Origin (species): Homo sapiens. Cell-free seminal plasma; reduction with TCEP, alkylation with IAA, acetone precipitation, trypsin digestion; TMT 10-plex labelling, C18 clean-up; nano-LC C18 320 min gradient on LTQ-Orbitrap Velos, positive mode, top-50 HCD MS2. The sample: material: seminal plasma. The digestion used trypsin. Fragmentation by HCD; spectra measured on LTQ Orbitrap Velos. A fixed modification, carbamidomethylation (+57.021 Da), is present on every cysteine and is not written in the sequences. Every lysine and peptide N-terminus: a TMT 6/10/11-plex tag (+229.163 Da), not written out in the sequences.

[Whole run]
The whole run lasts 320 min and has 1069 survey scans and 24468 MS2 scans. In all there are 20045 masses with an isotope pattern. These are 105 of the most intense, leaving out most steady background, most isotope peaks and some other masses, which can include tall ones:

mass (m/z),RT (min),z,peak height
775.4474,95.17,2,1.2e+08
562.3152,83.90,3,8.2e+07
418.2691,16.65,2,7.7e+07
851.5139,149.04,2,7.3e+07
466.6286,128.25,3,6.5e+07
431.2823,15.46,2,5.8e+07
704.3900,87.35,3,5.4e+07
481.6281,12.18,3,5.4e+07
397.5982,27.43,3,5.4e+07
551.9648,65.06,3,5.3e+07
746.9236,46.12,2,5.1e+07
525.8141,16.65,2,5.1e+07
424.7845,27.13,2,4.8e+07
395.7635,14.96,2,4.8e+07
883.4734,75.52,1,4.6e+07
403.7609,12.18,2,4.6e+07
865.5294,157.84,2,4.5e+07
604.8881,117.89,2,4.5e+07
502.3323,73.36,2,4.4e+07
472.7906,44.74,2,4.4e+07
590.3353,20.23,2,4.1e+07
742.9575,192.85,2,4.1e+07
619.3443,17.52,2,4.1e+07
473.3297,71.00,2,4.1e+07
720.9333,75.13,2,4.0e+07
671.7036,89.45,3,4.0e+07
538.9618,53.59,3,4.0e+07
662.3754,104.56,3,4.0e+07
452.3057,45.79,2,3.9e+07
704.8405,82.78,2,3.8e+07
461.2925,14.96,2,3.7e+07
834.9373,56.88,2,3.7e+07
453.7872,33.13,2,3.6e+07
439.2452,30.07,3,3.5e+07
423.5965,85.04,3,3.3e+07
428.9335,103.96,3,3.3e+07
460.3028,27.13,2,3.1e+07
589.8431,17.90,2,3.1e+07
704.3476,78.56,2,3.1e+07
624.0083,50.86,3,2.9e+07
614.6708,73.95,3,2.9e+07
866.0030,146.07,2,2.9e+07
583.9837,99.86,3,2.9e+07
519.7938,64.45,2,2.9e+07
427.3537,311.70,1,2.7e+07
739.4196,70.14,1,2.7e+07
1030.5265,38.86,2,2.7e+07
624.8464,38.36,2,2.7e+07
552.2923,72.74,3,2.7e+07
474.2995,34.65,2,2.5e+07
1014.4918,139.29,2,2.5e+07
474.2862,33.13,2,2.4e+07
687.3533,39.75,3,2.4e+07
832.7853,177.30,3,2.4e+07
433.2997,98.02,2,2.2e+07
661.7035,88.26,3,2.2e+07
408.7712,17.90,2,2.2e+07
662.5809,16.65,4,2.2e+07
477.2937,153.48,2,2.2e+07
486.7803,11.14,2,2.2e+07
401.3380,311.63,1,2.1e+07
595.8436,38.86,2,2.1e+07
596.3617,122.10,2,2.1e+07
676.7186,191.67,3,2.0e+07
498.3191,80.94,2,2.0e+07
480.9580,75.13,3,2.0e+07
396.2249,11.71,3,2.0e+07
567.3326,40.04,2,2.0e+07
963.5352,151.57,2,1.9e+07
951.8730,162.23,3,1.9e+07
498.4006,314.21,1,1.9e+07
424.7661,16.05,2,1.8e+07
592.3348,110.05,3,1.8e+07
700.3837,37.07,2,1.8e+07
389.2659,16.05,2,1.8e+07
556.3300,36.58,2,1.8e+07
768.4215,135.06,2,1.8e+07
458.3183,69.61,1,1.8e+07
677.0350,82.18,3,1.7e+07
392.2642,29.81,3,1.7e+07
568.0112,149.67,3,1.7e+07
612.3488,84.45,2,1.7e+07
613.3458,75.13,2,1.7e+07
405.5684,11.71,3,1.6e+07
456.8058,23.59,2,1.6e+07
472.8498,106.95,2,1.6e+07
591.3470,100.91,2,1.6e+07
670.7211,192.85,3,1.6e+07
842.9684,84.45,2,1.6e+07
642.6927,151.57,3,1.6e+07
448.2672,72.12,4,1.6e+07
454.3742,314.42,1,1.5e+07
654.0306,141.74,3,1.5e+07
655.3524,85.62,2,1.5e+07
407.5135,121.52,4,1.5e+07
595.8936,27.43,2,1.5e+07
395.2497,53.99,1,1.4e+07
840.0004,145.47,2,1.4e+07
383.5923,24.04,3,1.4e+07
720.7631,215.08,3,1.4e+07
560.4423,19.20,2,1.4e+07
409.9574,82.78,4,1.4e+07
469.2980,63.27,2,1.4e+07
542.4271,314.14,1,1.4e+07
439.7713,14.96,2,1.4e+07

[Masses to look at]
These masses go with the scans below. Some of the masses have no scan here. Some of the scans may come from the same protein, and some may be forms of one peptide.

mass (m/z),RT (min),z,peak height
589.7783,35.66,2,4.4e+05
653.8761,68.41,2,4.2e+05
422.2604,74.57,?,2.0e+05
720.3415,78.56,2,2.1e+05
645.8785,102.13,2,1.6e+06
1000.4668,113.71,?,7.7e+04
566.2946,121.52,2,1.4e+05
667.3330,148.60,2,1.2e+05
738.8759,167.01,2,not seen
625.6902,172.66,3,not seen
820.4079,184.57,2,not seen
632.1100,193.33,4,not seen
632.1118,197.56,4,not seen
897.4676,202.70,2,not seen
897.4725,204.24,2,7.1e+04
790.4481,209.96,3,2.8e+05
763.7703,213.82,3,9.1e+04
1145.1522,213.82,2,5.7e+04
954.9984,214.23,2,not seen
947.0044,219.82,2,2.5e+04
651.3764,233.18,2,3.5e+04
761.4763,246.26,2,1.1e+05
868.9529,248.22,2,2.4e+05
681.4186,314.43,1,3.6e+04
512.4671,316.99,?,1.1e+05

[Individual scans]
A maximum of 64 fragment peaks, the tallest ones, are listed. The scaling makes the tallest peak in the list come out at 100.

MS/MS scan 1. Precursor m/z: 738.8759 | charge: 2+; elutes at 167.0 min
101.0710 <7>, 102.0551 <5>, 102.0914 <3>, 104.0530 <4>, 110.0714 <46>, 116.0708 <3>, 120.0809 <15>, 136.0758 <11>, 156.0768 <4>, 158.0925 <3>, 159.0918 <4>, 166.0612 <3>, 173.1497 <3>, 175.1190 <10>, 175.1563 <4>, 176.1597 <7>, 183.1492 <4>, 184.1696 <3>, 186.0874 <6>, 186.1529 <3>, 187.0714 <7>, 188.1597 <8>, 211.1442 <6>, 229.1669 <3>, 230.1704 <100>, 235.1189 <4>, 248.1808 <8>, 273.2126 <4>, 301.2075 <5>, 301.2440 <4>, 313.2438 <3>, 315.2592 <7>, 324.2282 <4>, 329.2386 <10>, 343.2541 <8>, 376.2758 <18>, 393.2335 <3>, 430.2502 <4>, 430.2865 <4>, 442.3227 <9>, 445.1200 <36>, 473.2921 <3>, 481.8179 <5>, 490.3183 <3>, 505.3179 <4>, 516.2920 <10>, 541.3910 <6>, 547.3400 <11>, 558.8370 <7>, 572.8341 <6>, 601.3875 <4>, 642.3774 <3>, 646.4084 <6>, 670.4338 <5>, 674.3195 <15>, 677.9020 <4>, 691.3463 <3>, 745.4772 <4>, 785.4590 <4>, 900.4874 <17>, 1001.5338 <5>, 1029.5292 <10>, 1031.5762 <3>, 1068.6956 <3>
Leading candidate: VLVEDDEIMQG
Assignment confidence: fairly high
Not ruled out: nothing close
From: Glycodelin (PAEP, P09466)
Ions assigned: 329.2386 [b1], 442.3227 [b2], 541.3910 [b3], 670.4338 [b4], 785.4590 [b5], 900.4874 [b6], 1029.5292 [b7], 186.0874 [y2-H2O], 187.0714 [y2-NH3], 301.2440 [a1], 1001.5338 [a7], 101.0710 [immonium Q], 102.0551 [immonium E], 104.0530 [immonium M], 230.1704 [intact tag]

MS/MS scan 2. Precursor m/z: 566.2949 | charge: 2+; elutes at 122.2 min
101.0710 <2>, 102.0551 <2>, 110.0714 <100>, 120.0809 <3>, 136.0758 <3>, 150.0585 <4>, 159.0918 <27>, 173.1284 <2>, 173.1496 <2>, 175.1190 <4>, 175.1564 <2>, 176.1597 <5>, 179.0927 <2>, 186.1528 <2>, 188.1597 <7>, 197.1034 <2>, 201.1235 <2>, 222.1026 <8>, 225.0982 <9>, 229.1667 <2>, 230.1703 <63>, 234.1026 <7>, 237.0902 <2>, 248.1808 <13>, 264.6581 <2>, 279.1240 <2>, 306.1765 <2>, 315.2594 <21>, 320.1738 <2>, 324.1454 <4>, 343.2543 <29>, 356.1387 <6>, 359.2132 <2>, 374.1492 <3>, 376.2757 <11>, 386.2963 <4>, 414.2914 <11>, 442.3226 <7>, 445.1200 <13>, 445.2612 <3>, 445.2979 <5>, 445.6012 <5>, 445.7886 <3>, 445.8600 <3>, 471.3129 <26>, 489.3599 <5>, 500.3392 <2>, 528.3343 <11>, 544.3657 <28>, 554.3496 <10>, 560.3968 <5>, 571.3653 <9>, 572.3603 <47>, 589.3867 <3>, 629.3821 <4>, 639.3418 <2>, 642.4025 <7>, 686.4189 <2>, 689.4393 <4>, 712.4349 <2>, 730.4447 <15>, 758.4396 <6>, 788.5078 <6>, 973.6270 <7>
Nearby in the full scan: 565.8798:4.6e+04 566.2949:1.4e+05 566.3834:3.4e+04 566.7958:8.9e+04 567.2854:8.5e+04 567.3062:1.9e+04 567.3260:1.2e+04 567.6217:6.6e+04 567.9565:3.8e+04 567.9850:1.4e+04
Leading candidate: LAGTWHSM
Assignment confidence: high
Not ruled out: nothing close
From: Glycodelin (PAEP, P09466)
Ions assigned: 150.0585 [y1], 237.0902 [y2], 374.1492 [y3], 343.2543 [b1], 414.2914 [b2], 471.3129 [b3], 572.3603 [b4], 758.4396 [b5], 356.1387 [y3-H2O], 554.3496 [b4-H2O], 315.2594 [a1], 386.2963 [a2], 544.3657 [a4], 730.4447 [a5], 197.1034 [internal HS-CO], 225.0982 [internal HS], 324.1454 [internal WH], 110.0714 [immonium H], 159.0918 [immonium W], 230.1703 [intact tag]

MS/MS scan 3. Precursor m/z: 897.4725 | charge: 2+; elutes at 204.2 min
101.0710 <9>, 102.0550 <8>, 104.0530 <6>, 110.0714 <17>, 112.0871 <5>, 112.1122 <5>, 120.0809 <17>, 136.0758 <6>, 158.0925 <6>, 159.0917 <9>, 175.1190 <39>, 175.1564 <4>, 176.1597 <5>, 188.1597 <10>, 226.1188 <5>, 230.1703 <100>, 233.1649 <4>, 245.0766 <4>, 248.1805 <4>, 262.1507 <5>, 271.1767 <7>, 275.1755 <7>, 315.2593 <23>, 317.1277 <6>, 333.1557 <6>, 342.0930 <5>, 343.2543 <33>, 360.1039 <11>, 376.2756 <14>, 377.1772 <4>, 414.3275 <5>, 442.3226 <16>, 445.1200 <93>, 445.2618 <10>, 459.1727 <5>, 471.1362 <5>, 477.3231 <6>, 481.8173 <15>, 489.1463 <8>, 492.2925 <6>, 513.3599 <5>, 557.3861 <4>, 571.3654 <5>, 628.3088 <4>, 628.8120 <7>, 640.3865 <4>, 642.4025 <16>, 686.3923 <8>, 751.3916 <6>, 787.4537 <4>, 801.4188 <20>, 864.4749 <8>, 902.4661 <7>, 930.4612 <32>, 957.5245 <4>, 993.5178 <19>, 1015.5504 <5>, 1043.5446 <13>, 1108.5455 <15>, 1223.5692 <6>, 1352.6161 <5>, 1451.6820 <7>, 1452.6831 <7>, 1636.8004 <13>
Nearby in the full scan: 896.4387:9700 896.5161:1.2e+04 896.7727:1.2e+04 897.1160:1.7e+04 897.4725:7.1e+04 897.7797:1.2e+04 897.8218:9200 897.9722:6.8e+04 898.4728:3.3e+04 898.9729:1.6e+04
Leading candidate: LVEDDEIMQGFIR
Assignment confidence: high
Not ruled out: nothing close
From: Glycodelin (PAEP, P09466)
Ions assigned: 175.1190 [y1], 492.2925 [y4], 751.3916 [y6], 864.4749 [y7], 993.5178 [y8], 1108.5455 [y9], 1223.5692 [y10], 1352.6161 [y11], 1451.6820 [y12], 343.2543 [b1], 442.3226 [b2], 571.3654 [b3], 686.3923 [b4], 801.4188 [b5], 930.4612 [b6], 1043.5446 [b7], 158.0925 [y1-NH3], 271.1767 [y2-NH3], 315.2593 [a1], 414.3275 [a2], 902.4661 [a6], 1015.5504 [a7], 317.1277 [internal MQG], 333.1557 [internal QGF], 342.0930 [internal EDD-H2O], 360.1039 [internal EDD], 459.1727 [internal VEDD], 489.1463 [internal EDDE], 101.0710 [immonium Q], 102.0550 [immonium E], 104.0530 [immonium M], 112.0871 [immonium R-NH3], 120.0809 [immonium F], 230.1703 [intact tag], 1452.6831 [y12 isotope]

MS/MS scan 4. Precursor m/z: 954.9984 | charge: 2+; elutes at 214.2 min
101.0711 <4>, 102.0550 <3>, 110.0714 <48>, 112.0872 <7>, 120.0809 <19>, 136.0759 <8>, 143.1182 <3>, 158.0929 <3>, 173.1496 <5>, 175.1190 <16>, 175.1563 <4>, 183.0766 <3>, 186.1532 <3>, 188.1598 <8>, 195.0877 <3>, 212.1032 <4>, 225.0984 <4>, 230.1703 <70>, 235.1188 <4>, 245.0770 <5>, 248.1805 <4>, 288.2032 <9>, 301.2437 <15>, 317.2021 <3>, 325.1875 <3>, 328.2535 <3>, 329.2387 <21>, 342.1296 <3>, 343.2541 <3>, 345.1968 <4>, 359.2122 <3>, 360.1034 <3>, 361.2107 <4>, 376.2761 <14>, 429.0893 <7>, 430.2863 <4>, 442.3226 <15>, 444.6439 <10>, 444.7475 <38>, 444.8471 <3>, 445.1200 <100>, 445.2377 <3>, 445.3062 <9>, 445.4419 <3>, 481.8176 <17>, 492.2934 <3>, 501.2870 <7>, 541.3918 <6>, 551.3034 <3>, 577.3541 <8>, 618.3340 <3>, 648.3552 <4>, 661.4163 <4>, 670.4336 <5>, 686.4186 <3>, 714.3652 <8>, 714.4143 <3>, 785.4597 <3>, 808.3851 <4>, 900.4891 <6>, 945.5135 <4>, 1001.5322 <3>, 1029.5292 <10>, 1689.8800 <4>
Relative to scan 1, the neutral mass is about 432.24 Da heavier. Recurring here: scan 1's b1, b2, b3, b4, b5, b6 and b7.
Leading candidate: VLVEDDEIM(+15.99)QGFIR
Assignment confidence: high
Not ruled out: nothing close
From: Glycodelin (PAEP, P09466)
Ions assigned: 175.1190 [y1], 288.2032 [y2], 492.2934 [y4], 329.2387 [b1], 442.3226 [b2], 541.3918 [b3], 670.4336 [b4], 785.4597 [b5], 900.4891 [b6], 1029.5292 [b7], 158.0929 [y1-NH3], 945.5135 [y8-CH4SO], 301.2437 [a1], 1001.5322 [a7], 360.1034 [internal EDD], 101.0711 [immonium Q], 102.0550 [immonium E], 112.0872 [immonium R-NH3], 120.0809 [immonium F], 230.1703 [intact tag]

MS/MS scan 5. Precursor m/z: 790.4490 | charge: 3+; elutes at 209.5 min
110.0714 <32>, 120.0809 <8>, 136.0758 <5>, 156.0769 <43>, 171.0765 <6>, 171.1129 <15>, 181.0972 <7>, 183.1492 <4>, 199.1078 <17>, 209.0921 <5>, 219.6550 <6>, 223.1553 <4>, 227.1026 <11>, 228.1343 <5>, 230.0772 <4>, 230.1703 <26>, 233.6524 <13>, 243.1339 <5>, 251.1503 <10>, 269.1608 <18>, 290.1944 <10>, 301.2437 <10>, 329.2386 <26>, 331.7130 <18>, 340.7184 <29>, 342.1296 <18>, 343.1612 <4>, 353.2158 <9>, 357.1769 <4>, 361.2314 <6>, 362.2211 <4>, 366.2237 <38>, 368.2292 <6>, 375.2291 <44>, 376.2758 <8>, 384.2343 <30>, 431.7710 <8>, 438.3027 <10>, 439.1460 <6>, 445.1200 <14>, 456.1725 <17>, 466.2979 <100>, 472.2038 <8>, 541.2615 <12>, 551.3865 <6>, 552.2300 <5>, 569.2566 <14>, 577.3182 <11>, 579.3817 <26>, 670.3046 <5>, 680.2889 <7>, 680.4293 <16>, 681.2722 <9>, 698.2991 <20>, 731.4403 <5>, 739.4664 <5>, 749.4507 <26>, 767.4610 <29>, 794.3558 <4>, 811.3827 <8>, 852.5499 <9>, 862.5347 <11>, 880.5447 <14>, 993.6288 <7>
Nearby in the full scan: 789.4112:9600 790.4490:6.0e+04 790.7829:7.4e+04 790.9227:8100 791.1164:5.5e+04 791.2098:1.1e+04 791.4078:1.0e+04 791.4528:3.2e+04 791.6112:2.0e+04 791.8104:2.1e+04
Leading candidate: VHITSLLPTPEDNLEIVLH
Assignment confidence: high
Not ruled out: nothing close
From: Glycodelin (PAEP, P09466)
Ions assigned: 156.0769 [y1], 269.1608 [y2], 368.2292 [y3], 362.2211 [y6++], 329.2386 [b1], 466.2979 [b2], 233.6524 [b2++], 579.3817 [b3], 290.1944 [b3++], 680.4293 [b4], 340.7184 [b4++], 767.4610 [b5], 384.2343 [b5++], 880.5447 [b6], 993.6288 [b7], 251.1503 [y2-H2O], 353.2158 [y6-H2O++], 331.7130 [b4-H2O++], 749.4507 [b5-H2O], 375.2291 [b5-H2O++], 862.5347 [b6-H2O], 431.7710 [b6-H2O++], 301.2437 [a1], 438.3027 [a2], 551.3865 [a3], 739.4664 [a5], 852.5499 [a6], 171.1129 [internal PT-CO], 181.0972 [internal PT-H2O], 199.1078 [internal PT], 209.0921 [internal PE-H2O], 227.1026 [internal PE], 228.1343 [internal NL], 230.0772 [internal DN], 243.1339 [internal LE], 342.1296 [internal PED], 343.1612 [internal DNL], 357.1769 [internal NLE], 456.1725 [internal PEDN], 472.2038 [internal EDNL], 569.2566 [internal PEDNL], 698.2991 [internal PEDNLE], 110.0714 [immonium H], 230.1703 [intact tag]

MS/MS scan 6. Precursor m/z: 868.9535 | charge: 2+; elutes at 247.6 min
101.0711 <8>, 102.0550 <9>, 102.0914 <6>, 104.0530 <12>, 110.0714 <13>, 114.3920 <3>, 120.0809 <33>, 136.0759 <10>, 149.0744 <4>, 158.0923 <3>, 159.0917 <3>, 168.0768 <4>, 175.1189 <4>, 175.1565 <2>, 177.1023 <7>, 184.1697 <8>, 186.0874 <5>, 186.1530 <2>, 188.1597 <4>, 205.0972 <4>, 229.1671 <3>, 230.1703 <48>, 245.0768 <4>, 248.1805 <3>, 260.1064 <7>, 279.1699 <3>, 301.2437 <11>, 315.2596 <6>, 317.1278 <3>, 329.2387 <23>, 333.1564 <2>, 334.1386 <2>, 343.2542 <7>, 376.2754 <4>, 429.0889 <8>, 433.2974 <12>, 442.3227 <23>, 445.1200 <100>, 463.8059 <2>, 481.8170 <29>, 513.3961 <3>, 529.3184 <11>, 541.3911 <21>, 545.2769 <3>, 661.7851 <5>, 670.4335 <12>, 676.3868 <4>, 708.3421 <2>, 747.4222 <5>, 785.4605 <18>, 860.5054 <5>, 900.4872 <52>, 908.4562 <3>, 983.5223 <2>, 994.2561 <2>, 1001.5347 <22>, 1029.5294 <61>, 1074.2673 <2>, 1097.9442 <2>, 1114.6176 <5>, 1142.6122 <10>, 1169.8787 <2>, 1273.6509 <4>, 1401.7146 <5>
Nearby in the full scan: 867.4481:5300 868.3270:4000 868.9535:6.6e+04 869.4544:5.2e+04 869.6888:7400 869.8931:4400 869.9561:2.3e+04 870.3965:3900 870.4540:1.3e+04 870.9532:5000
Against scan 1, the neutral mass is about 260.16 Da heavier. The peaks in common include scan 1's b1, b2, b3, b4, b5, b6 and b7.
Leading candidate: VLVEDDEIMQGFI
Assignment confidence: high
Not ruled out: nothing close
From: Glycodelin (PAEP, P09466)
Ions assigned: 279.1699 [y2], 329.2387 [b1], 442.3227 [b2], 541.3911 [b3], 670.4335 [b4], 785.4605 [b5], 900.4872 [b6], 1029.5294 [b7], 1142.6122 [b8], 1273.6509 [b9], 1401.7146 [b10], 301.2437 [a1], 513.3961 [a3], 1001.5347 [a7], 1114.6176 [a8], 158.0923 [internal QG-CO], 177.1023 [internal GF-CO], 186.0874 [internal QG], 205.0972 [internal GF], 245.0768 [internal ED], 260.1064 [internal MQ], 317.1278 [internal MQG], 333.1564 [internal QGF], 101.0711 [immonium Q], 102.0550 [immonium E], 104.0530 [immonium M], 120.0809 [immonium F], 230.1703 [intact tag]

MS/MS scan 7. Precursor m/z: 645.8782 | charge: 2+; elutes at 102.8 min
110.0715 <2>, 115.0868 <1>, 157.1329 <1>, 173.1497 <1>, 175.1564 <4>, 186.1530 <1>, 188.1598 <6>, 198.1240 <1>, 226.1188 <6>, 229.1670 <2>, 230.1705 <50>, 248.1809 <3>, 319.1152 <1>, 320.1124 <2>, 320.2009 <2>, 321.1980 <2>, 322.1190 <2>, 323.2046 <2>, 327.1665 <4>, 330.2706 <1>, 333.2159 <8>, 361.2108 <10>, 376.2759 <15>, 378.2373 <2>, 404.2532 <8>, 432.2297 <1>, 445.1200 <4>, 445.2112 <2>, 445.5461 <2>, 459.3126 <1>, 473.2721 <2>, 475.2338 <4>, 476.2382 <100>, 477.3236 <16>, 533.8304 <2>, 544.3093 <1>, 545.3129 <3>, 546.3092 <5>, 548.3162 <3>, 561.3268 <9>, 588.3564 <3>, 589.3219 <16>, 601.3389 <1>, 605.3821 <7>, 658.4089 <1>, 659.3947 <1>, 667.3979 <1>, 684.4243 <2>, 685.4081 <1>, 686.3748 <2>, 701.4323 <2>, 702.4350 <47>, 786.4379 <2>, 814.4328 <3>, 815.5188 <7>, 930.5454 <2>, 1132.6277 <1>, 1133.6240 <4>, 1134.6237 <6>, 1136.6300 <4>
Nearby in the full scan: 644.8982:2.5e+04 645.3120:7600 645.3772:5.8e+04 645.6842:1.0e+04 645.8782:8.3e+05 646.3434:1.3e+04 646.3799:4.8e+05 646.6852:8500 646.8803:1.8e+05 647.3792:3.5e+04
Leading candidate: MDIPQTK
Assignment confidence: high
Not ruled out: nothing close
From: Glycodelin (PAEP, P09466)
Ions assigned: 376.2759 [y1], 477.3236 [y2], 605.3821 [y3], 702.4350 [y4], 815.5188 [y5], 930.5454 [y6], 361.2108 [b1], 476.2382 [b2], 589.3219 [b3], 686.3748 [b4], 814.4328 [b5], 459.3126 [y2-H2O], 588.3564 [y3-NH3], 684.4243 [y4-H2O], 685.4081 [y4-NH3], 333.2159 [a1], 561.3268 [a3], 786.4379 [a5], 198.1240 [internal PQ-CO], 226.1188 [internal PQ], 327.1665 [internal PQT], 230.1705 [intact tag]

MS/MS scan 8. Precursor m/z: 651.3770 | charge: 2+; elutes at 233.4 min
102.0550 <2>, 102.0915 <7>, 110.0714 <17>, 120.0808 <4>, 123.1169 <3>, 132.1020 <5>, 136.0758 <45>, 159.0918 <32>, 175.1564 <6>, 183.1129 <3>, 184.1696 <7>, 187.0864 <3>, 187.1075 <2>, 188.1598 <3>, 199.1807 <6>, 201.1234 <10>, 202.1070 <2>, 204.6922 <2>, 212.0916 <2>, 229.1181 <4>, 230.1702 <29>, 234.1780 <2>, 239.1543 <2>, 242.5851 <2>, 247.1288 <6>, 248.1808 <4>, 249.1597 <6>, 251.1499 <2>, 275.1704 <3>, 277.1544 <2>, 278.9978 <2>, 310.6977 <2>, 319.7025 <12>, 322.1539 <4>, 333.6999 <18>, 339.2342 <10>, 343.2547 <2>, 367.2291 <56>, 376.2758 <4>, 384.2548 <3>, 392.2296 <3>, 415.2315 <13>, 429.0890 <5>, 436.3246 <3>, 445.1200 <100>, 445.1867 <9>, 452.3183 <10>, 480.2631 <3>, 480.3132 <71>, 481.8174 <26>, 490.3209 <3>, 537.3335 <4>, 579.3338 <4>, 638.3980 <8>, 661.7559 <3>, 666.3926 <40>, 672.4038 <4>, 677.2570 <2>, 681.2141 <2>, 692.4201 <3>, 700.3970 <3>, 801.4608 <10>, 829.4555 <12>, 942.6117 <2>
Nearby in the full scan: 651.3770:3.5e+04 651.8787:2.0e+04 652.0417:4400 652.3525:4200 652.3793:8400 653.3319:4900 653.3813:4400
Leading candidate: HLWYLLDL
Assignment confidence: high
Not ruled out: nothing close
From: Glycodelin (PAEP, P09466)
Ions assigned: 132.1020 [y1], 247.1288 [y2], 367.2291 [b1], 480.3132 [b2], 666.3926 [b3], 829.4555 [b4], 415.2315 [b4++], 229.1181 [y2-H2O], 339.2342 [a1], 452.3183 [a2], 638.3980 [a3], 801.4608 [a4], 249.1597 [internal YL-CO], 277.1544 [internal YL], 110.0714 [immonium H], 136.0758 [immonium Y], 159.0918 [immonium W], 230.1702 [intact tag]

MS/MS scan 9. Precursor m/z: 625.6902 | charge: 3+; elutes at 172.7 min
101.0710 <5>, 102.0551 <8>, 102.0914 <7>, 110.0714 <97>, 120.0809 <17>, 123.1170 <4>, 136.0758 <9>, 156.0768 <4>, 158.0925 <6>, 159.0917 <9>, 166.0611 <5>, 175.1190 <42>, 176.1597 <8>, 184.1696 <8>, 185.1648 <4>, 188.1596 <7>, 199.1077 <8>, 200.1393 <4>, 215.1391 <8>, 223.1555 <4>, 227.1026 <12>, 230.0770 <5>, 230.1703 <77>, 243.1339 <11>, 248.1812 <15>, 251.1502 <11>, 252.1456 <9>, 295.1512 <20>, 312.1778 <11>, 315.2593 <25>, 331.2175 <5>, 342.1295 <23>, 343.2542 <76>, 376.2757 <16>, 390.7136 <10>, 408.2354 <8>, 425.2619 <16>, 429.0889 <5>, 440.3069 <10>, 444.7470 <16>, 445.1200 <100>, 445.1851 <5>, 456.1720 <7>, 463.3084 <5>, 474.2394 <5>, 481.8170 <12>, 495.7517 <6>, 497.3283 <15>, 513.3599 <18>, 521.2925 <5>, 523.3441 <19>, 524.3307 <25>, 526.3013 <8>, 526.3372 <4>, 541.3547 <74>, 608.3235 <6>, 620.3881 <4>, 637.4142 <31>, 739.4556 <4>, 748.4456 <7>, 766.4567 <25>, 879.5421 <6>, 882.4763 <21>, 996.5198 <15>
Leading candidate: LPTPEDNLEIVLHR
Assignment confidence: high
Not ruled out: nothing close
From: Glycodelin (PAEP, P09466)
Ions assigned: 175.1190 [y1], 312.1778 [y2], 425.2619 [y3], 524.3307 [y4], 637.4142 [y5], 766.4567 [y6], 879.5421 [y7], 343.2542 [b1], 440.3069 [b2], 541.3547 [b3], 882.4763 [b6], 996.5198 [b7], 158.0925 [y1-NH3], 295.1512 [y2-NH3], 408.2354 [y3-NH3], 748.4456 [y6-H2O], 523.3441 [b3-H2O], 315.2593 [a1], 513.3599 [a3], 199.1077 [internal PT], 215.1391 [internal LE-CO], 223.1555 [internal LH-CO], 227.1026 [internal PE], 230.0770 [internal DN], 243.1339 [internal LE], 251.1502 [internal LH], 342.1295 [internal PED], 456.1720 [internal PEDN], 102.0551 [immonium E], 110.0714 [immonium H], 230.1703 [intact tag]

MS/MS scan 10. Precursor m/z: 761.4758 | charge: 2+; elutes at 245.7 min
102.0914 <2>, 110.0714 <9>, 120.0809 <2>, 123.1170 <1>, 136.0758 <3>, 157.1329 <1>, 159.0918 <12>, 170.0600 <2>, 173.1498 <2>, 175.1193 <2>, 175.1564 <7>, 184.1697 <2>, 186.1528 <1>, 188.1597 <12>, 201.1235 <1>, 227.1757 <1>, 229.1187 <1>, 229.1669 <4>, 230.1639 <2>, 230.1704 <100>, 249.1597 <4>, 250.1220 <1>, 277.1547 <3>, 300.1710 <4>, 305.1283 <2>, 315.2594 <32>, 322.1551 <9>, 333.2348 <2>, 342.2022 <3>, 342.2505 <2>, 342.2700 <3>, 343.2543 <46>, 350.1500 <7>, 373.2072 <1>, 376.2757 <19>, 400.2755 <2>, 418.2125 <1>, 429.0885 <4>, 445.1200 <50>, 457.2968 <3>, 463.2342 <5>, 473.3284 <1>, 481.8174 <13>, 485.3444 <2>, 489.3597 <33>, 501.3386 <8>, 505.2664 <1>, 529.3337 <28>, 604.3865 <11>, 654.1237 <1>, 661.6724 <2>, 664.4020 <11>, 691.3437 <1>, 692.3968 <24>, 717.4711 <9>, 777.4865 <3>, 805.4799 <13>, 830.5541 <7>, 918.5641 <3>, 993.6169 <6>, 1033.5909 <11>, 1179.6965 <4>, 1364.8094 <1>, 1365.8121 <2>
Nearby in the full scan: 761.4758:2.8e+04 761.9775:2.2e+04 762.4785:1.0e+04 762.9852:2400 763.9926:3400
Leading candidate: LWYLLDLK
Assignment confidence: high
Not ruled out: nothing close
From: Glycodelin (PAEP, P09466)
Ions assigned: 376.2757 [y1], 489.3597 [y2], 604.3865 [y3], 717.4711 [y4], 830.5541 [y5], 993.6169 [y6], 1179.6965 [y7], 343.2543 [b1], 529.3337 [b2], 692.3968 [b3], 805.4799 [b4], 918.5641 [b5], 1033.5909 [b6], 315.2594 [a1], 501.3386 [a2], 664.4020 [a3], 777.4865 [a4], 201.1235 [internal LD-CO], 227.1757 [internal LL], 229.1187 [internal LD], 249.1597 [internal YL-CO], 277.1547 [internal YL], 322.1551 [internal WY-CO], 342.2022 [internal LLD], 350.1500 [internal WY], 463.2342 [internal WYL], 505.2664 [internal YLLD], 136.0758 [immonium Y], 159.0918 [immonium W], 230.1704 [intact tag]

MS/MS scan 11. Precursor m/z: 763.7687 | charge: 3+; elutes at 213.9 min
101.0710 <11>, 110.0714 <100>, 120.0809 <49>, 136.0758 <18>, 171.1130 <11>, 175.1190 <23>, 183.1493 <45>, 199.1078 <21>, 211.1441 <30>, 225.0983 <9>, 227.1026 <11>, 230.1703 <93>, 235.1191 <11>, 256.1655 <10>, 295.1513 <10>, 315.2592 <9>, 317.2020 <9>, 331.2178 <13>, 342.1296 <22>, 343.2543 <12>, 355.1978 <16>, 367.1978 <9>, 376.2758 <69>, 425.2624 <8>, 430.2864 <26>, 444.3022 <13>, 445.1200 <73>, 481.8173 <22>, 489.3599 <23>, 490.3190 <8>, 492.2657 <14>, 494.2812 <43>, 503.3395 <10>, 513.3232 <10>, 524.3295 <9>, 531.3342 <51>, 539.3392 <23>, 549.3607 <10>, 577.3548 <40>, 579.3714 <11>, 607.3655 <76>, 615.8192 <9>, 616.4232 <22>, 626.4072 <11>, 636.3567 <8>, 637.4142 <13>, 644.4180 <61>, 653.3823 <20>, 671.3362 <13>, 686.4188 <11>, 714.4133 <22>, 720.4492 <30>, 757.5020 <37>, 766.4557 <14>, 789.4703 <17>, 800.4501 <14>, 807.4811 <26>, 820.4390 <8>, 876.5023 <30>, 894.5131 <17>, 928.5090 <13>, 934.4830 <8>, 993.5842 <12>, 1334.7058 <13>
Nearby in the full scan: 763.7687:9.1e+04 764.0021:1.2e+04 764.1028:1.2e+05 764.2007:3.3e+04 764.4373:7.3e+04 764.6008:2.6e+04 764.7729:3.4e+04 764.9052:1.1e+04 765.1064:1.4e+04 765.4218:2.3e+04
Against scan 9, this peptide measures about 414.24 Da heavier. Recurring here: that scan's b1, y1, y3, y4, y5 and y6.
Leading candidate: ITSLLPTPEDNLEIVLHR
Assignment confidence: high
Not ruled out: nothing close
From: Glycodelin (PAEP, P09466)
Ions assigned: 175.1190 [y1], 425.2624 [y3], 524.3295 [y4], 637.4142 [y5], 766.4557 [y6], 993.5842 [y8], 1334.7058 [y11], 343.2543 [b1], 444.3022 [b2], 531.3342 [b3], 644.4180 [b4], 757.5020 [b5], 295.1513 [y2-NH3], 513.3232 [b3-H2O], 626.4072 [b4-H2O], 315.2592 [a1], 503.3395 [a3], 616.4232 [a4], 342.1296 [internal PED], 110.0714 [immonium H], 230.1703 [intact tag]

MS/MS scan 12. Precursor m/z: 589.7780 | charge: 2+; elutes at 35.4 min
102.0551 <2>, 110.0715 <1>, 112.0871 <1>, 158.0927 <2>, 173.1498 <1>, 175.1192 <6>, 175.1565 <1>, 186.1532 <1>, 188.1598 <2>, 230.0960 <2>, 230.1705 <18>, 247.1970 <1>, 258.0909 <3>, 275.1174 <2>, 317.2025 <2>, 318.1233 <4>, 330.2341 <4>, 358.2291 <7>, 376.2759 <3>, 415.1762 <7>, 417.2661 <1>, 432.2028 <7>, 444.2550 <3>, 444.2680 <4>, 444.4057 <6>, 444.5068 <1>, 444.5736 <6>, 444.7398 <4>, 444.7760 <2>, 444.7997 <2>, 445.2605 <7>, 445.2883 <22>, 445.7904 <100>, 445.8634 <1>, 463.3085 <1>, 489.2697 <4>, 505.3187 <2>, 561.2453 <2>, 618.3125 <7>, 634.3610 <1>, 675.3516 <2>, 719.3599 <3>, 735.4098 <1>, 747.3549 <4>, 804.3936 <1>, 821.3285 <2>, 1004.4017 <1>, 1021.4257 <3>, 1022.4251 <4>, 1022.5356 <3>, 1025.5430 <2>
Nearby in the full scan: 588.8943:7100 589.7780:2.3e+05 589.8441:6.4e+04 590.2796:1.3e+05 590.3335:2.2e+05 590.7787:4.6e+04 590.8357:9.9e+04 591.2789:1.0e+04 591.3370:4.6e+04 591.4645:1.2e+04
Leading candidate: QMEEPCR
Assignment confidence: high
Not ruled out: nothing close
From: Glycodelin (PAEP, P09466)
Ions assigned: 175.1192 [y1], 432.2028 [y3], 561.2453 [y4], 821.3285 [y6], 358.2291 [b1], 489.2697 [b2], 618.3125 [b3], 747.3549 [b4], 158.0927 [y1-NH3], 318.1233 [y2-NH3], 415.1762 [y3-NH3], 330.2341 [a1], 719.3599 [a4], 102.0551 [immonium E], 112.0871 [immonium R-NH3], 230.1705 [intact tag]

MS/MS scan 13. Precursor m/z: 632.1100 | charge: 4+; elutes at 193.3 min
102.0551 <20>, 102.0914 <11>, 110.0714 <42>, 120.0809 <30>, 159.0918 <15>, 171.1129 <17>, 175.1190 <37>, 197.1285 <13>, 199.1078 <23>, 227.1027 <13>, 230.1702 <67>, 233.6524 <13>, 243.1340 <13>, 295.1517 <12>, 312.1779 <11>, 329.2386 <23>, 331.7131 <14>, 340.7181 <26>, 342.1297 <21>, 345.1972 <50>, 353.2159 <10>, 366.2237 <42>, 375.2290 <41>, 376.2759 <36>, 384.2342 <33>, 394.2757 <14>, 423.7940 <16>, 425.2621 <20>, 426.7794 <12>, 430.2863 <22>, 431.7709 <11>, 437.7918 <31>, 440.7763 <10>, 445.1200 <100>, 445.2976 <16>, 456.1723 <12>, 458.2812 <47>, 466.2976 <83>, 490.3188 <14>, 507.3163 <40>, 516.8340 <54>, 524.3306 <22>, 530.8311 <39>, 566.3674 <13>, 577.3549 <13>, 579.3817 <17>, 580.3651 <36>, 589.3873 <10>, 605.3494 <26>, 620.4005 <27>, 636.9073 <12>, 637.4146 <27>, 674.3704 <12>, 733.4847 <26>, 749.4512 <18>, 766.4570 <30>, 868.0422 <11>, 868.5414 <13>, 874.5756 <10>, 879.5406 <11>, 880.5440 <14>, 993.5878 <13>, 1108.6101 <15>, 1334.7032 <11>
Against scan 5, the neutral mass is about 156.09 Da heavier. The peaks in common include that scan's b1, b2, b2++, b3, b4++, b5++ and b6.
Leading candidate: VHITSLLPTPEDNLEIVLHR
Assignment confidence: high
Not ruled out: nothing close
From: Glycodelin (PAEP, P09466)
Ions assigned: 175.1190 [y1], 312.1779 [y2], 425.2621 [y3], 524.3306 [y4], 637.4146 [y5], 766.4570 [y6], 879.5406 [y7], 993.5878 [y8], 1108.6101 [y9], 1334.7032 [y11], 329.2386 [b1], 466.2976 [b2], 233.6524 [b2++], 579.3817 [b3], 340.7181 [b4++], 384.2342 [b5++], 880.5440 [b6], 440.7763 [b6++], 295.1517 [y2-NH3], 331.7131 [b4-H2O++], 749.4512 [b5-H2O], 375.2290 [b5-H2O++], 431.7709 [b6-H2O++], 342.1297 [internal PED], 456.1723 [internal PEDN], 102.0551 [immonium E], 110.0714 [immonium H], 230.1702 [intact tag]

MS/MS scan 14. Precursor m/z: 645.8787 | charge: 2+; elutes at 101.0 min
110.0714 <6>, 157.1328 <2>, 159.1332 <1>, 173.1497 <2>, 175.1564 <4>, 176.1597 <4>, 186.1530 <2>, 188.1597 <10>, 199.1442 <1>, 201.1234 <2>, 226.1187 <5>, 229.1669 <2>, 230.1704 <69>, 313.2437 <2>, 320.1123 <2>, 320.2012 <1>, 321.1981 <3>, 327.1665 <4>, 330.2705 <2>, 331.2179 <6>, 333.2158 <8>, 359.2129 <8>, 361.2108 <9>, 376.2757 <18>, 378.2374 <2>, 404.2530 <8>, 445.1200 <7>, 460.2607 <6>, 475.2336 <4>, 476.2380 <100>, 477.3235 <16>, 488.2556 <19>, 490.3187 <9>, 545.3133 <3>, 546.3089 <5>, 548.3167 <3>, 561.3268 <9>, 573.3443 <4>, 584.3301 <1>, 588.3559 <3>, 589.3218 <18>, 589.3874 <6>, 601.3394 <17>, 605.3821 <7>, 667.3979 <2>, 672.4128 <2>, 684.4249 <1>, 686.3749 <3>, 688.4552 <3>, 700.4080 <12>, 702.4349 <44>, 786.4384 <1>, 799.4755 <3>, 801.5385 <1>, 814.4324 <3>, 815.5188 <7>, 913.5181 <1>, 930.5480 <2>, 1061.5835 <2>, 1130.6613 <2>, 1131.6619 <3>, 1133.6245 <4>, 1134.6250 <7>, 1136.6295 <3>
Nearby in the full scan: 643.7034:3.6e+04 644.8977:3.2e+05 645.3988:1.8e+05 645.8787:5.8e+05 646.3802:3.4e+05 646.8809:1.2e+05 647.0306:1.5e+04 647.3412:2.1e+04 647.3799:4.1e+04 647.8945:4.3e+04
Same precursor as scan 7, but 2 min earlier. The peaks in common include scan 7's b4, b5, y1, y2, y3, y4, y5 and y6.
Leading candidate: MDIPQTK
Assignment confidence: high
Not ruled out: nothing close
From: Glycodelin (PAEP, P09466)
Ions assigned: 376.2757 [y1], 477.3235 [y2], 605.3821 [y3], 702.4349 [y4], 815.5188 [y5], 930.5480 [y6], 361.2108 [b1], 476.2380 [b2], 589.3218 [b3], 686.3749 [b4], 814.4324 [b5], 588.3559 [y3-NH3], 684.4249 [y4-H2O], 913.5181 [y6-NH3], 333.2158 [a1], 561.3268 [a3], 786.4384 [a5], 226.1187 [internal PQ], 327.1665 [internal PQT], 230.1704 [intact tag]

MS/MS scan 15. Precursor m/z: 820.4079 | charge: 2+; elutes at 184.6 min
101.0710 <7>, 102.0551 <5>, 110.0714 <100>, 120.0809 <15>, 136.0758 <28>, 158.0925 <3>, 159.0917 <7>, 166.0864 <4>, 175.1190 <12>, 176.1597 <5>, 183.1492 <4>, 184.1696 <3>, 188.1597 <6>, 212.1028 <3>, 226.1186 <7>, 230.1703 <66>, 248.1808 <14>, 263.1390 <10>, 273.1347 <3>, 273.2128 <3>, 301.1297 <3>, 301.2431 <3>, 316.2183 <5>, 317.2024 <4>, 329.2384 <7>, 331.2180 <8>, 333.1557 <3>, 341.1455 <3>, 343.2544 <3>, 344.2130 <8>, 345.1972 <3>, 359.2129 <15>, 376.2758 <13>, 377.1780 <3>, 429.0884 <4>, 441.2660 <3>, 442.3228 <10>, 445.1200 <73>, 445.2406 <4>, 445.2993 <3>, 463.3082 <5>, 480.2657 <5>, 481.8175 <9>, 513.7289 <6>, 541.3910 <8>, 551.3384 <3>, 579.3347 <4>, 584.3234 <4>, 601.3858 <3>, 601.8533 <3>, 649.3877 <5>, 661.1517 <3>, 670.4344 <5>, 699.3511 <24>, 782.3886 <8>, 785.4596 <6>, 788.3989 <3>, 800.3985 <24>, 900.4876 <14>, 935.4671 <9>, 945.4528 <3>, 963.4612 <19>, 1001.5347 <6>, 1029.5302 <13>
Relative to scan 4, this peptide measures about 269.18 Da lighter. The peaks in common include that scan's b1, b2, b3, b4, b5, b6 and b7.
Leading candidate: VLVEDDEIM(+15.99)QGF
Assignment confidence: fairly high
Not ruled out: nothing close
From: Glycodelin (PAEP, P09466)
Ions assigned: 166.0864 [y1], 329.2384 [b1], 442.3228 [b2], 541.3910 [b3], 670.4344 [b4], 785.4596 [b5], 900.4876 [b6], 1029.5302 [b7], 333.1557 [y3-H2O], 301.2431 [a1], 1001.5347 [a7], 101.0710 [immonium Q], 102.0551 [immonium E], 120.0809 [immonium F], 230.1703 [intact tag]

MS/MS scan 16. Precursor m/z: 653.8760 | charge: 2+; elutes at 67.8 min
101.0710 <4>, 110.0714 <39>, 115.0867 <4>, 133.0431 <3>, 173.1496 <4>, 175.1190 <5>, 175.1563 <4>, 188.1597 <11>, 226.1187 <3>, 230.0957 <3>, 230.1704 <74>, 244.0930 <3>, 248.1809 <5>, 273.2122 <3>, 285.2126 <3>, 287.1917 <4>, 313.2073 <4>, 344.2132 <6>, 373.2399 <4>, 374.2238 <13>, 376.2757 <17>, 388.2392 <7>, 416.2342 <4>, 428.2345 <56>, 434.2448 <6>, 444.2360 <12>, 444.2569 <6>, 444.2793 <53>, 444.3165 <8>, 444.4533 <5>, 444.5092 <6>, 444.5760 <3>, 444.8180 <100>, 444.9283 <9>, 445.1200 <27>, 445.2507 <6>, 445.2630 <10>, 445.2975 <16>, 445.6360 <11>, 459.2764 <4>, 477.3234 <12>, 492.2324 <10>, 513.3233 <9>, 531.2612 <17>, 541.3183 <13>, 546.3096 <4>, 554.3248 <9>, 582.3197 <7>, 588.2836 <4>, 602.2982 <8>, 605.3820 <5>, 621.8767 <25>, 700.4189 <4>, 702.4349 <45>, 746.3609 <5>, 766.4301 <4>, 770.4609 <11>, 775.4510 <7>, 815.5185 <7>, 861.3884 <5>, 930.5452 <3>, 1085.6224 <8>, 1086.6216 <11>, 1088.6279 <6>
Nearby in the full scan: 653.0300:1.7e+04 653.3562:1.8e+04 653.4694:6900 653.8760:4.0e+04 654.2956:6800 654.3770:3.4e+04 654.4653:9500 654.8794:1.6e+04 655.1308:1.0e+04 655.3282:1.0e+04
Relative to scan 14, the neutral mass is about 15.99 Da heavier. Shared peaks include scan 14's y1, y2, y3, y4, y5 and y6. Shifted by that mass: scan 14's b2 to 492.2324.
Leading candidate: M(+15.99)DIPQTK
Assignment confidence: fairly high
Not ruled out: nothing close
From: Glycodelin (PAEP, P09466)
Ions assigned: 376.2757 [y1], 477.3234 [y2], 605.3820 [y3], 702.4349 [y4], 815.5185 [y5], 930.5452 [y6], 492.2324 [b2], 428.2345 [b2-CH4SO], 541.3183 [b3-CH4SO], 766.4301 [b5-CH4SO], 621.8767 [parent-CH4SO++], 101.0710 [immonium Q], 230.1704 [intact tag]

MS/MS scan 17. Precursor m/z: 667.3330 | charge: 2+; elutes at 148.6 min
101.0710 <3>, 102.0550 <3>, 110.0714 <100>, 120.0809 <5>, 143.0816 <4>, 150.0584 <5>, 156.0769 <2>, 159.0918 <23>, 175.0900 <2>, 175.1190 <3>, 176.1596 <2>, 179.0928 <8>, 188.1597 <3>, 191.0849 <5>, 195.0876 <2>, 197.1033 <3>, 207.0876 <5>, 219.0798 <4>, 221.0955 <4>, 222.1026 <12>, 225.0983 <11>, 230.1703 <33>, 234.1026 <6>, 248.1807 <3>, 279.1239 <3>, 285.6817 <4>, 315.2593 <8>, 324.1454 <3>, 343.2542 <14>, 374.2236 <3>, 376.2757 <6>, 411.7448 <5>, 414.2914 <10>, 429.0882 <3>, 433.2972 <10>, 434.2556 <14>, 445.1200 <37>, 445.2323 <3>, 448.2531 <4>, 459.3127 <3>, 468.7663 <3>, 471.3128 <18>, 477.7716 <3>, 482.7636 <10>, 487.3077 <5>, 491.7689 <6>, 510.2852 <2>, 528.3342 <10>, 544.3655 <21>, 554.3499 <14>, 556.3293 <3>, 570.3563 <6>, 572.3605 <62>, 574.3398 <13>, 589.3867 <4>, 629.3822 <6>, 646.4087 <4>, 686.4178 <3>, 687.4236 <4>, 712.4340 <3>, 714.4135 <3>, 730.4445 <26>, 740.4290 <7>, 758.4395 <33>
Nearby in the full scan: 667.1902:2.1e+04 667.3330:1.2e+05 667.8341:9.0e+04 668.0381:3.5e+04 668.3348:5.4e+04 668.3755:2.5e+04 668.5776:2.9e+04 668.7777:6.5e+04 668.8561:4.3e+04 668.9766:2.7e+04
Against scan 2, the neutral mass is about 202.08 Da heavier. Recurring here: that scan's b1, b2, b3, b4, b5 and y1.
Leading candidate: LAGTWHSMAM
Assignment confidence: high
Not ruled out: nothing close
From: Glycodelin (PAEP, P09466)
Ions assigned: 150.0584 [y1], 221.0955 [y2], 343.2542 [b1], 414.2914 [b2], 471.3128 [b3], 572.3605 [b4], 758.4395 [b5], 448.2531 [b6++], 491.7689 [b7++], 554.3499 [b4-H2O], 740.4290 [b5-H2O], 482.7636 [b7-H2O++], 315.2593 [a1], 544.3655 [a4], 730.4445 [a5], 191.0849 [internal SM-CO], 197.1033 [internal HS-CO], 207.0876 [internal HS-H2O], 219.0798 [internal SM], 225.0983 [internal HS], 324.1454 [internal WH], 110.0714 [immonium H], 159.0918 [immonium W], 230.1703 [intact tag]

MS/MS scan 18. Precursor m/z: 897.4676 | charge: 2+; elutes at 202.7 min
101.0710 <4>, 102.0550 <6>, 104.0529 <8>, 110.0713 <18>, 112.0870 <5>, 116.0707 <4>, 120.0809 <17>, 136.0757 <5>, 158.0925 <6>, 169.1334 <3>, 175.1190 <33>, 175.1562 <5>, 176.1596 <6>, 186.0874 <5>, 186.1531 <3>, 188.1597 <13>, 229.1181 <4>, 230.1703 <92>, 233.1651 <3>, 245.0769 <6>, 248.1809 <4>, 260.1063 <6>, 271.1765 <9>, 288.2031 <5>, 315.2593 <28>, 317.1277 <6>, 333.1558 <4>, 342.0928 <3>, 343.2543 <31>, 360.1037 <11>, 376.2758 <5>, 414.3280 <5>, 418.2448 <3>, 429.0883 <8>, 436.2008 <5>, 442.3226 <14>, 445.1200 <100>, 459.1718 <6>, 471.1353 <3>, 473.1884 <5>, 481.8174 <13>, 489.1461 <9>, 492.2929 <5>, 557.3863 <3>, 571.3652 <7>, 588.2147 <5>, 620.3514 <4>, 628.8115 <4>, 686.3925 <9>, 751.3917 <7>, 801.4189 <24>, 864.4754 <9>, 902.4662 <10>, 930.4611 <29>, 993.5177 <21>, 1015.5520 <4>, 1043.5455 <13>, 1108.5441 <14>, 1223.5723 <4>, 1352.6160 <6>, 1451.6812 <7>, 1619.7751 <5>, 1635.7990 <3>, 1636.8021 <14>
Same precursor as scan 3, but 2 min earlier. Recurring here: that scan's y4, y6, y7, y8, y9, y10, y11 and y12.
Leading candidate: LVEDDEIMQGFIR
Assignment confidence: high
Not ruled out: nothing close
From: Glycodelin (PAEP, P09466)
Ions assigned: 175.1190 [y1], 288.2031 [y2], 492.2929 [y4], 620.3514 [y5], 751.3917 [y6], 864.4754 [y7], 993.5177 [y8], 1108.5441 [y9], 1223.5723 [y10], 1352.6160 [y11], 1451.6812 [y12], 343.2543 [b1], 442.3226 [b2], 571.3652 [b3], 686.3925 [b4], 801.4189 [b5], 930.4611 [b6], 1043.5455 [b7], 158.0925 [y1-NH3], 271.1765 [y2-NH3], 418.2448 [y3-NH3], 315.2593 [a1], 414.3280 [a2], 902.4662 [a6], 1015.5520 [a7], 186.0874 [internal QG], 229.1181 [internal VE], 245.0769 [internal ED], 260.1063 [internal MQ], 317.1277 [internal MQG], 333.1558 [internal QGF], 342.0928 [internal EDD-H2O], 360.1037 [internal EDD], 459.1718 [internal VEDD], 473.1884 [internal DDEI], 489.1461 [internal EDDE], 101.0710 [immonium Q], 102.0550 [immonium E], 104.0529 [immonium M], 112.0870 [immonium R-NH3], 120.0809 [immonium F], 230.1703 [intact tag]

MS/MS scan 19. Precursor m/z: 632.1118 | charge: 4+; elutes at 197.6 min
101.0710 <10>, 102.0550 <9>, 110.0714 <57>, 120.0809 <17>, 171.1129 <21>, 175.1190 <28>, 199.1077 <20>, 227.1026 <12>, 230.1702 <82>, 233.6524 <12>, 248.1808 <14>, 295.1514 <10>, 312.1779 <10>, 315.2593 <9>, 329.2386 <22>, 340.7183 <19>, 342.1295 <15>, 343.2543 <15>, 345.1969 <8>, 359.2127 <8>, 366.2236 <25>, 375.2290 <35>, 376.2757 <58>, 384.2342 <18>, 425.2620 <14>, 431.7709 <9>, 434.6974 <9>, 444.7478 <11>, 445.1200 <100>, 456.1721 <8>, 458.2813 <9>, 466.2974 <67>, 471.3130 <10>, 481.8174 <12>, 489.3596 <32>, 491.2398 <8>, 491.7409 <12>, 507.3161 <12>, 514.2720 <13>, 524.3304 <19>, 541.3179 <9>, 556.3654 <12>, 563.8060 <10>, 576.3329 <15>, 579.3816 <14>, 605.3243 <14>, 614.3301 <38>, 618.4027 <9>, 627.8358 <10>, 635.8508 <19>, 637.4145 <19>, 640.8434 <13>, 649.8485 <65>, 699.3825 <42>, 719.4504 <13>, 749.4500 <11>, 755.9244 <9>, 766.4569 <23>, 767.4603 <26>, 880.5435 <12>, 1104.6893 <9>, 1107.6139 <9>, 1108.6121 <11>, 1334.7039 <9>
Same precursor as scan 13, but 4 min later. Recurring here: scan 13's y1, y2, y3, y4, y5, y6, y9 and y11.
Leading candidate: VHITSLLPTPEDNLEIVLHR
Assignment confidence: high
Not ruled out: nothing close
From: Glycodelin (PAEP, P09466)
Ions assigned: 175.1190 [y1], 312.1779 [y2], 425.2620 [y3], 524.3304 [y4], 637.4145 [y5], 766.4569 [y6], 1108.6121 [y9], 1334.7039 [y11], 329.2386 [b1], 466.2974 [b2], 233.6524 [b2++], 579.3816 [b3], 340.7183 [b4++], 767.4603 [b5], 384.2342 [b5++], 880.5435 [b6], 295.1514 [y2-NH3], 749.4500 [b5-H2O], 375.2290 [b5-H2O++], 431.7709 [b6-H2O++], 342.1295 [internal PED], 456.1721 [internal PEDN], 102.0550 [immonium E], 110.0714 [immonium H], 230.1702 [intact tag]

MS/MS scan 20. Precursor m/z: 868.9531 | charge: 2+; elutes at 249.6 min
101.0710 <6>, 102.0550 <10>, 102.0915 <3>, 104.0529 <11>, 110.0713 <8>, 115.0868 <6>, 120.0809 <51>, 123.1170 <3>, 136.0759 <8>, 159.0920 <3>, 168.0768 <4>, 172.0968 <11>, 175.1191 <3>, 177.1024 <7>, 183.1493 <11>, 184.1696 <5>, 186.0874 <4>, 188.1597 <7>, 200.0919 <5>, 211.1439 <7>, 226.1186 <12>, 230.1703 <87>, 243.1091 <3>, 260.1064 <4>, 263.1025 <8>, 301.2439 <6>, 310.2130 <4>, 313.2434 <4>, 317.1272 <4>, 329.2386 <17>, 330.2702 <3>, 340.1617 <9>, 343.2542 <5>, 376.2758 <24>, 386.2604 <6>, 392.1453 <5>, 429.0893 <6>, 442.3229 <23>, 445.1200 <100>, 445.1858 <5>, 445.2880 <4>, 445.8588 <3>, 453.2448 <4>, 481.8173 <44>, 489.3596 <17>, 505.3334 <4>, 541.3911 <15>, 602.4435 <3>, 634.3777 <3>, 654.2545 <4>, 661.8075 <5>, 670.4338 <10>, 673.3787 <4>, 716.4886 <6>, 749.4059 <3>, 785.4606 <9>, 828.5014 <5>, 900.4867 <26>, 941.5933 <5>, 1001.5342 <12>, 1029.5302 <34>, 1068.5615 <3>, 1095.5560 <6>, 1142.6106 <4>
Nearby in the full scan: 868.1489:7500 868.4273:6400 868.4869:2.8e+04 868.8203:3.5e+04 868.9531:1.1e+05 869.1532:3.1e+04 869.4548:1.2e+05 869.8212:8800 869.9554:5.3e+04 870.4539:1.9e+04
The same precursor as scan 6, but 2 min later. Recurring here: that scan's b1, b2, b3, b4, b5, b6, b7 and b8.
Leading candidate: VLVEDDEIMQGFI
Assignment confidence: high
Not ruled out: nothing close
From: Glycodelin (PAEP, P09466)
Ions assigned: 329.2386 [b1], 442.3229 [b2], 541.3911 [b3], 670.4338 [b4], 785.4606 [b5], 900.4867 [b6], 1029.5302 [b7], 1142.6106 [b8], 301.2439 [a1], 1001.5342 [a7], 317.1272 [internal MQG], 101.0710 [immonium Q], 102.0550 [immonium E], 104.0529 [immonium M], 120.0809 [immonium F], 230.1703 [intact tag]

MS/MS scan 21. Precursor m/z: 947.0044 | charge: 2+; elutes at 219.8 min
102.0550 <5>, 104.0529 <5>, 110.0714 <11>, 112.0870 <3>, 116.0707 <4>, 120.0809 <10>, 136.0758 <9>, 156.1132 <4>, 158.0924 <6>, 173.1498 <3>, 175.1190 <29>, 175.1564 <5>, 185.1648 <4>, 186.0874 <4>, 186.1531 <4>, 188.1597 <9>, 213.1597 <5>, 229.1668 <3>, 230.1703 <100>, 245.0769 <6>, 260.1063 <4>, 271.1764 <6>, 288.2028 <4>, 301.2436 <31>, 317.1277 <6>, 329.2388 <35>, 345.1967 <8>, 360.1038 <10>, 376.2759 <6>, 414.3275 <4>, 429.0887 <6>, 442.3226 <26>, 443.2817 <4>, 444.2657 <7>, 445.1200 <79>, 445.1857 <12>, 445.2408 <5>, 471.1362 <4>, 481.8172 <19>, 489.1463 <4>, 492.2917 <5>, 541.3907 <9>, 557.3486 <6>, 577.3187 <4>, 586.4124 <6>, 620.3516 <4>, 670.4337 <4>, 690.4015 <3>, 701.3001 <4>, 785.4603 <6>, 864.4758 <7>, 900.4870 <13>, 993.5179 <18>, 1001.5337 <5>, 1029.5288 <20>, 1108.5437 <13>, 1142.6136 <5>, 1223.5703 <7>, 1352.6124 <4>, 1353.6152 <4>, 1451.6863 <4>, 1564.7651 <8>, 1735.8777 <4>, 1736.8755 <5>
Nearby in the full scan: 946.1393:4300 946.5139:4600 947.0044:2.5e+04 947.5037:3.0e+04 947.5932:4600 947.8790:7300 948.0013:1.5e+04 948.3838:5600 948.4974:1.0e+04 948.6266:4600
Compared with scan 4, the neutral mass is about 15.99 Da lighter. The peaks in common include scan 4's b3, b4, b5, b6, b7, y1, y2 and y4.
Leading candidate: VLVEDDEIMQGFIR
Assignment confidence: high
Not ruled out: nothing close
From: Glycodelin (PAEP, P09466)
Ions assigned: 175.1190 [y1], 288.2028 [y2], 492.2917 [y4], 620.3516 [y5], 864.4758 [y7], 993.5179 [y8], 1108.5437 [y9], 1223.5703 [y10], 1352.6124 [y11], 1451.6863 [y12], 1564.7651 [y13], 329.2388 [b1], 442.3226 [b2], 541.3907 [b3], 670.4337 [b4], 785.4603 [b5], 900.4870 [b6], 1029.5288 [b7], 1142.6136 [b8], 158.0924 [y1-NH3], 271.1764 [y2-NH3], 301.2436 [a1], 414.3275 [a2], 1001.5337 [a7], 185.1648 [internal LV-CO], 186.0874 [internal QG], 213.1597 [internal LV], 245.0769 [internal ED], 260.1063 [internal MQ], 317.1277 [internal MQG], 360.1038 [internal EDD], 489.1463 [internal EDDE], 102.0550 [immonium E], 104.0529 [immonium M], 112.0870 [immonium R-NH3], 120.0809 [immonium F], 230.1703 [intact tag], 1353.6152 [y11 isotope]

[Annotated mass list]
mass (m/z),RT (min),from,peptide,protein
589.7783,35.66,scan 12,QMEEPCR,PAEP
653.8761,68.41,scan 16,M(+15.99)DIPQTK,PAEP
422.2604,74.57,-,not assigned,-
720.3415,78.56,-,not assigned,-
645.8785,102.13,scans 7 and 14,MDIPQTK,PAEP
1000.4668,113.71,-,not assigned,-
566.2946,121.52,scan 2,LAGTWHSM,PAEP
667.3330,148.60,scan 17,LAGTWHSMAM,PAEP
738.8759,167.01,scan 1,VLVEDDEIMQG,PAEP
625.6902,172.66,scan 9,LPTPEDNLEIVLHR,PAEP
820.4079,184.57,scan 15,VLVEDDEIM(+15.99)QGF,PAEP
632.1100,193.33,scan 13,VHITSLLPTPEDNLEIVLHR,PAEP
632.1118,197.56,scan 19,VHITSLLPTPEDNLEIVLHR,PAEP
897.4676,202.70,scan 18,LVEDDEIMQGFIR,PAEP
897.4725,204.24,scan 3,LVEDDEIMQGFIR,PAEP
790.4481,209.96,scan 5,VHITSLLPTPEDNLEIVLH,PAEP
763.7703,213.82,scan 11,ITSLLPTPEDNLEIVLHR,PAEP
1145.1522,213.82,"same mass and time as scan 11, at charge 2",ITSLLPTPEDNLEIVLHR,PAEP
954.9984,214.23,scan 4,VLVEDDEIM(+15.99)QGFIR,PAEP
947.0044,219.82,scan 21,VLVEDDEIMQGFIR,PAEP
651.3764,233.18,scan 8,HLWYLLDL,PAEP
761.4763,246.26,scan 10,LWYLLDLK,PAEP
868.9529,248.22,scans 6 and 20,VLVEDDEIMQGFI,PAEP
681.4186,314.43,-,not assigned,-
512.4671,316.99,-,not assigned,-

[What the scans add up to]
- Scans 1, 2, 3, 4, 5, 6, 7, 8, 9, 10, 11, 12, 13, 14, 15, 16, 17, 18, 19, 20 and 21: 15 peptides of Glycodelin (PAEP, P09466). These scans cover residues 19-25, 33-42, 59-78, 143-156 and 164-179 of its 180 residues.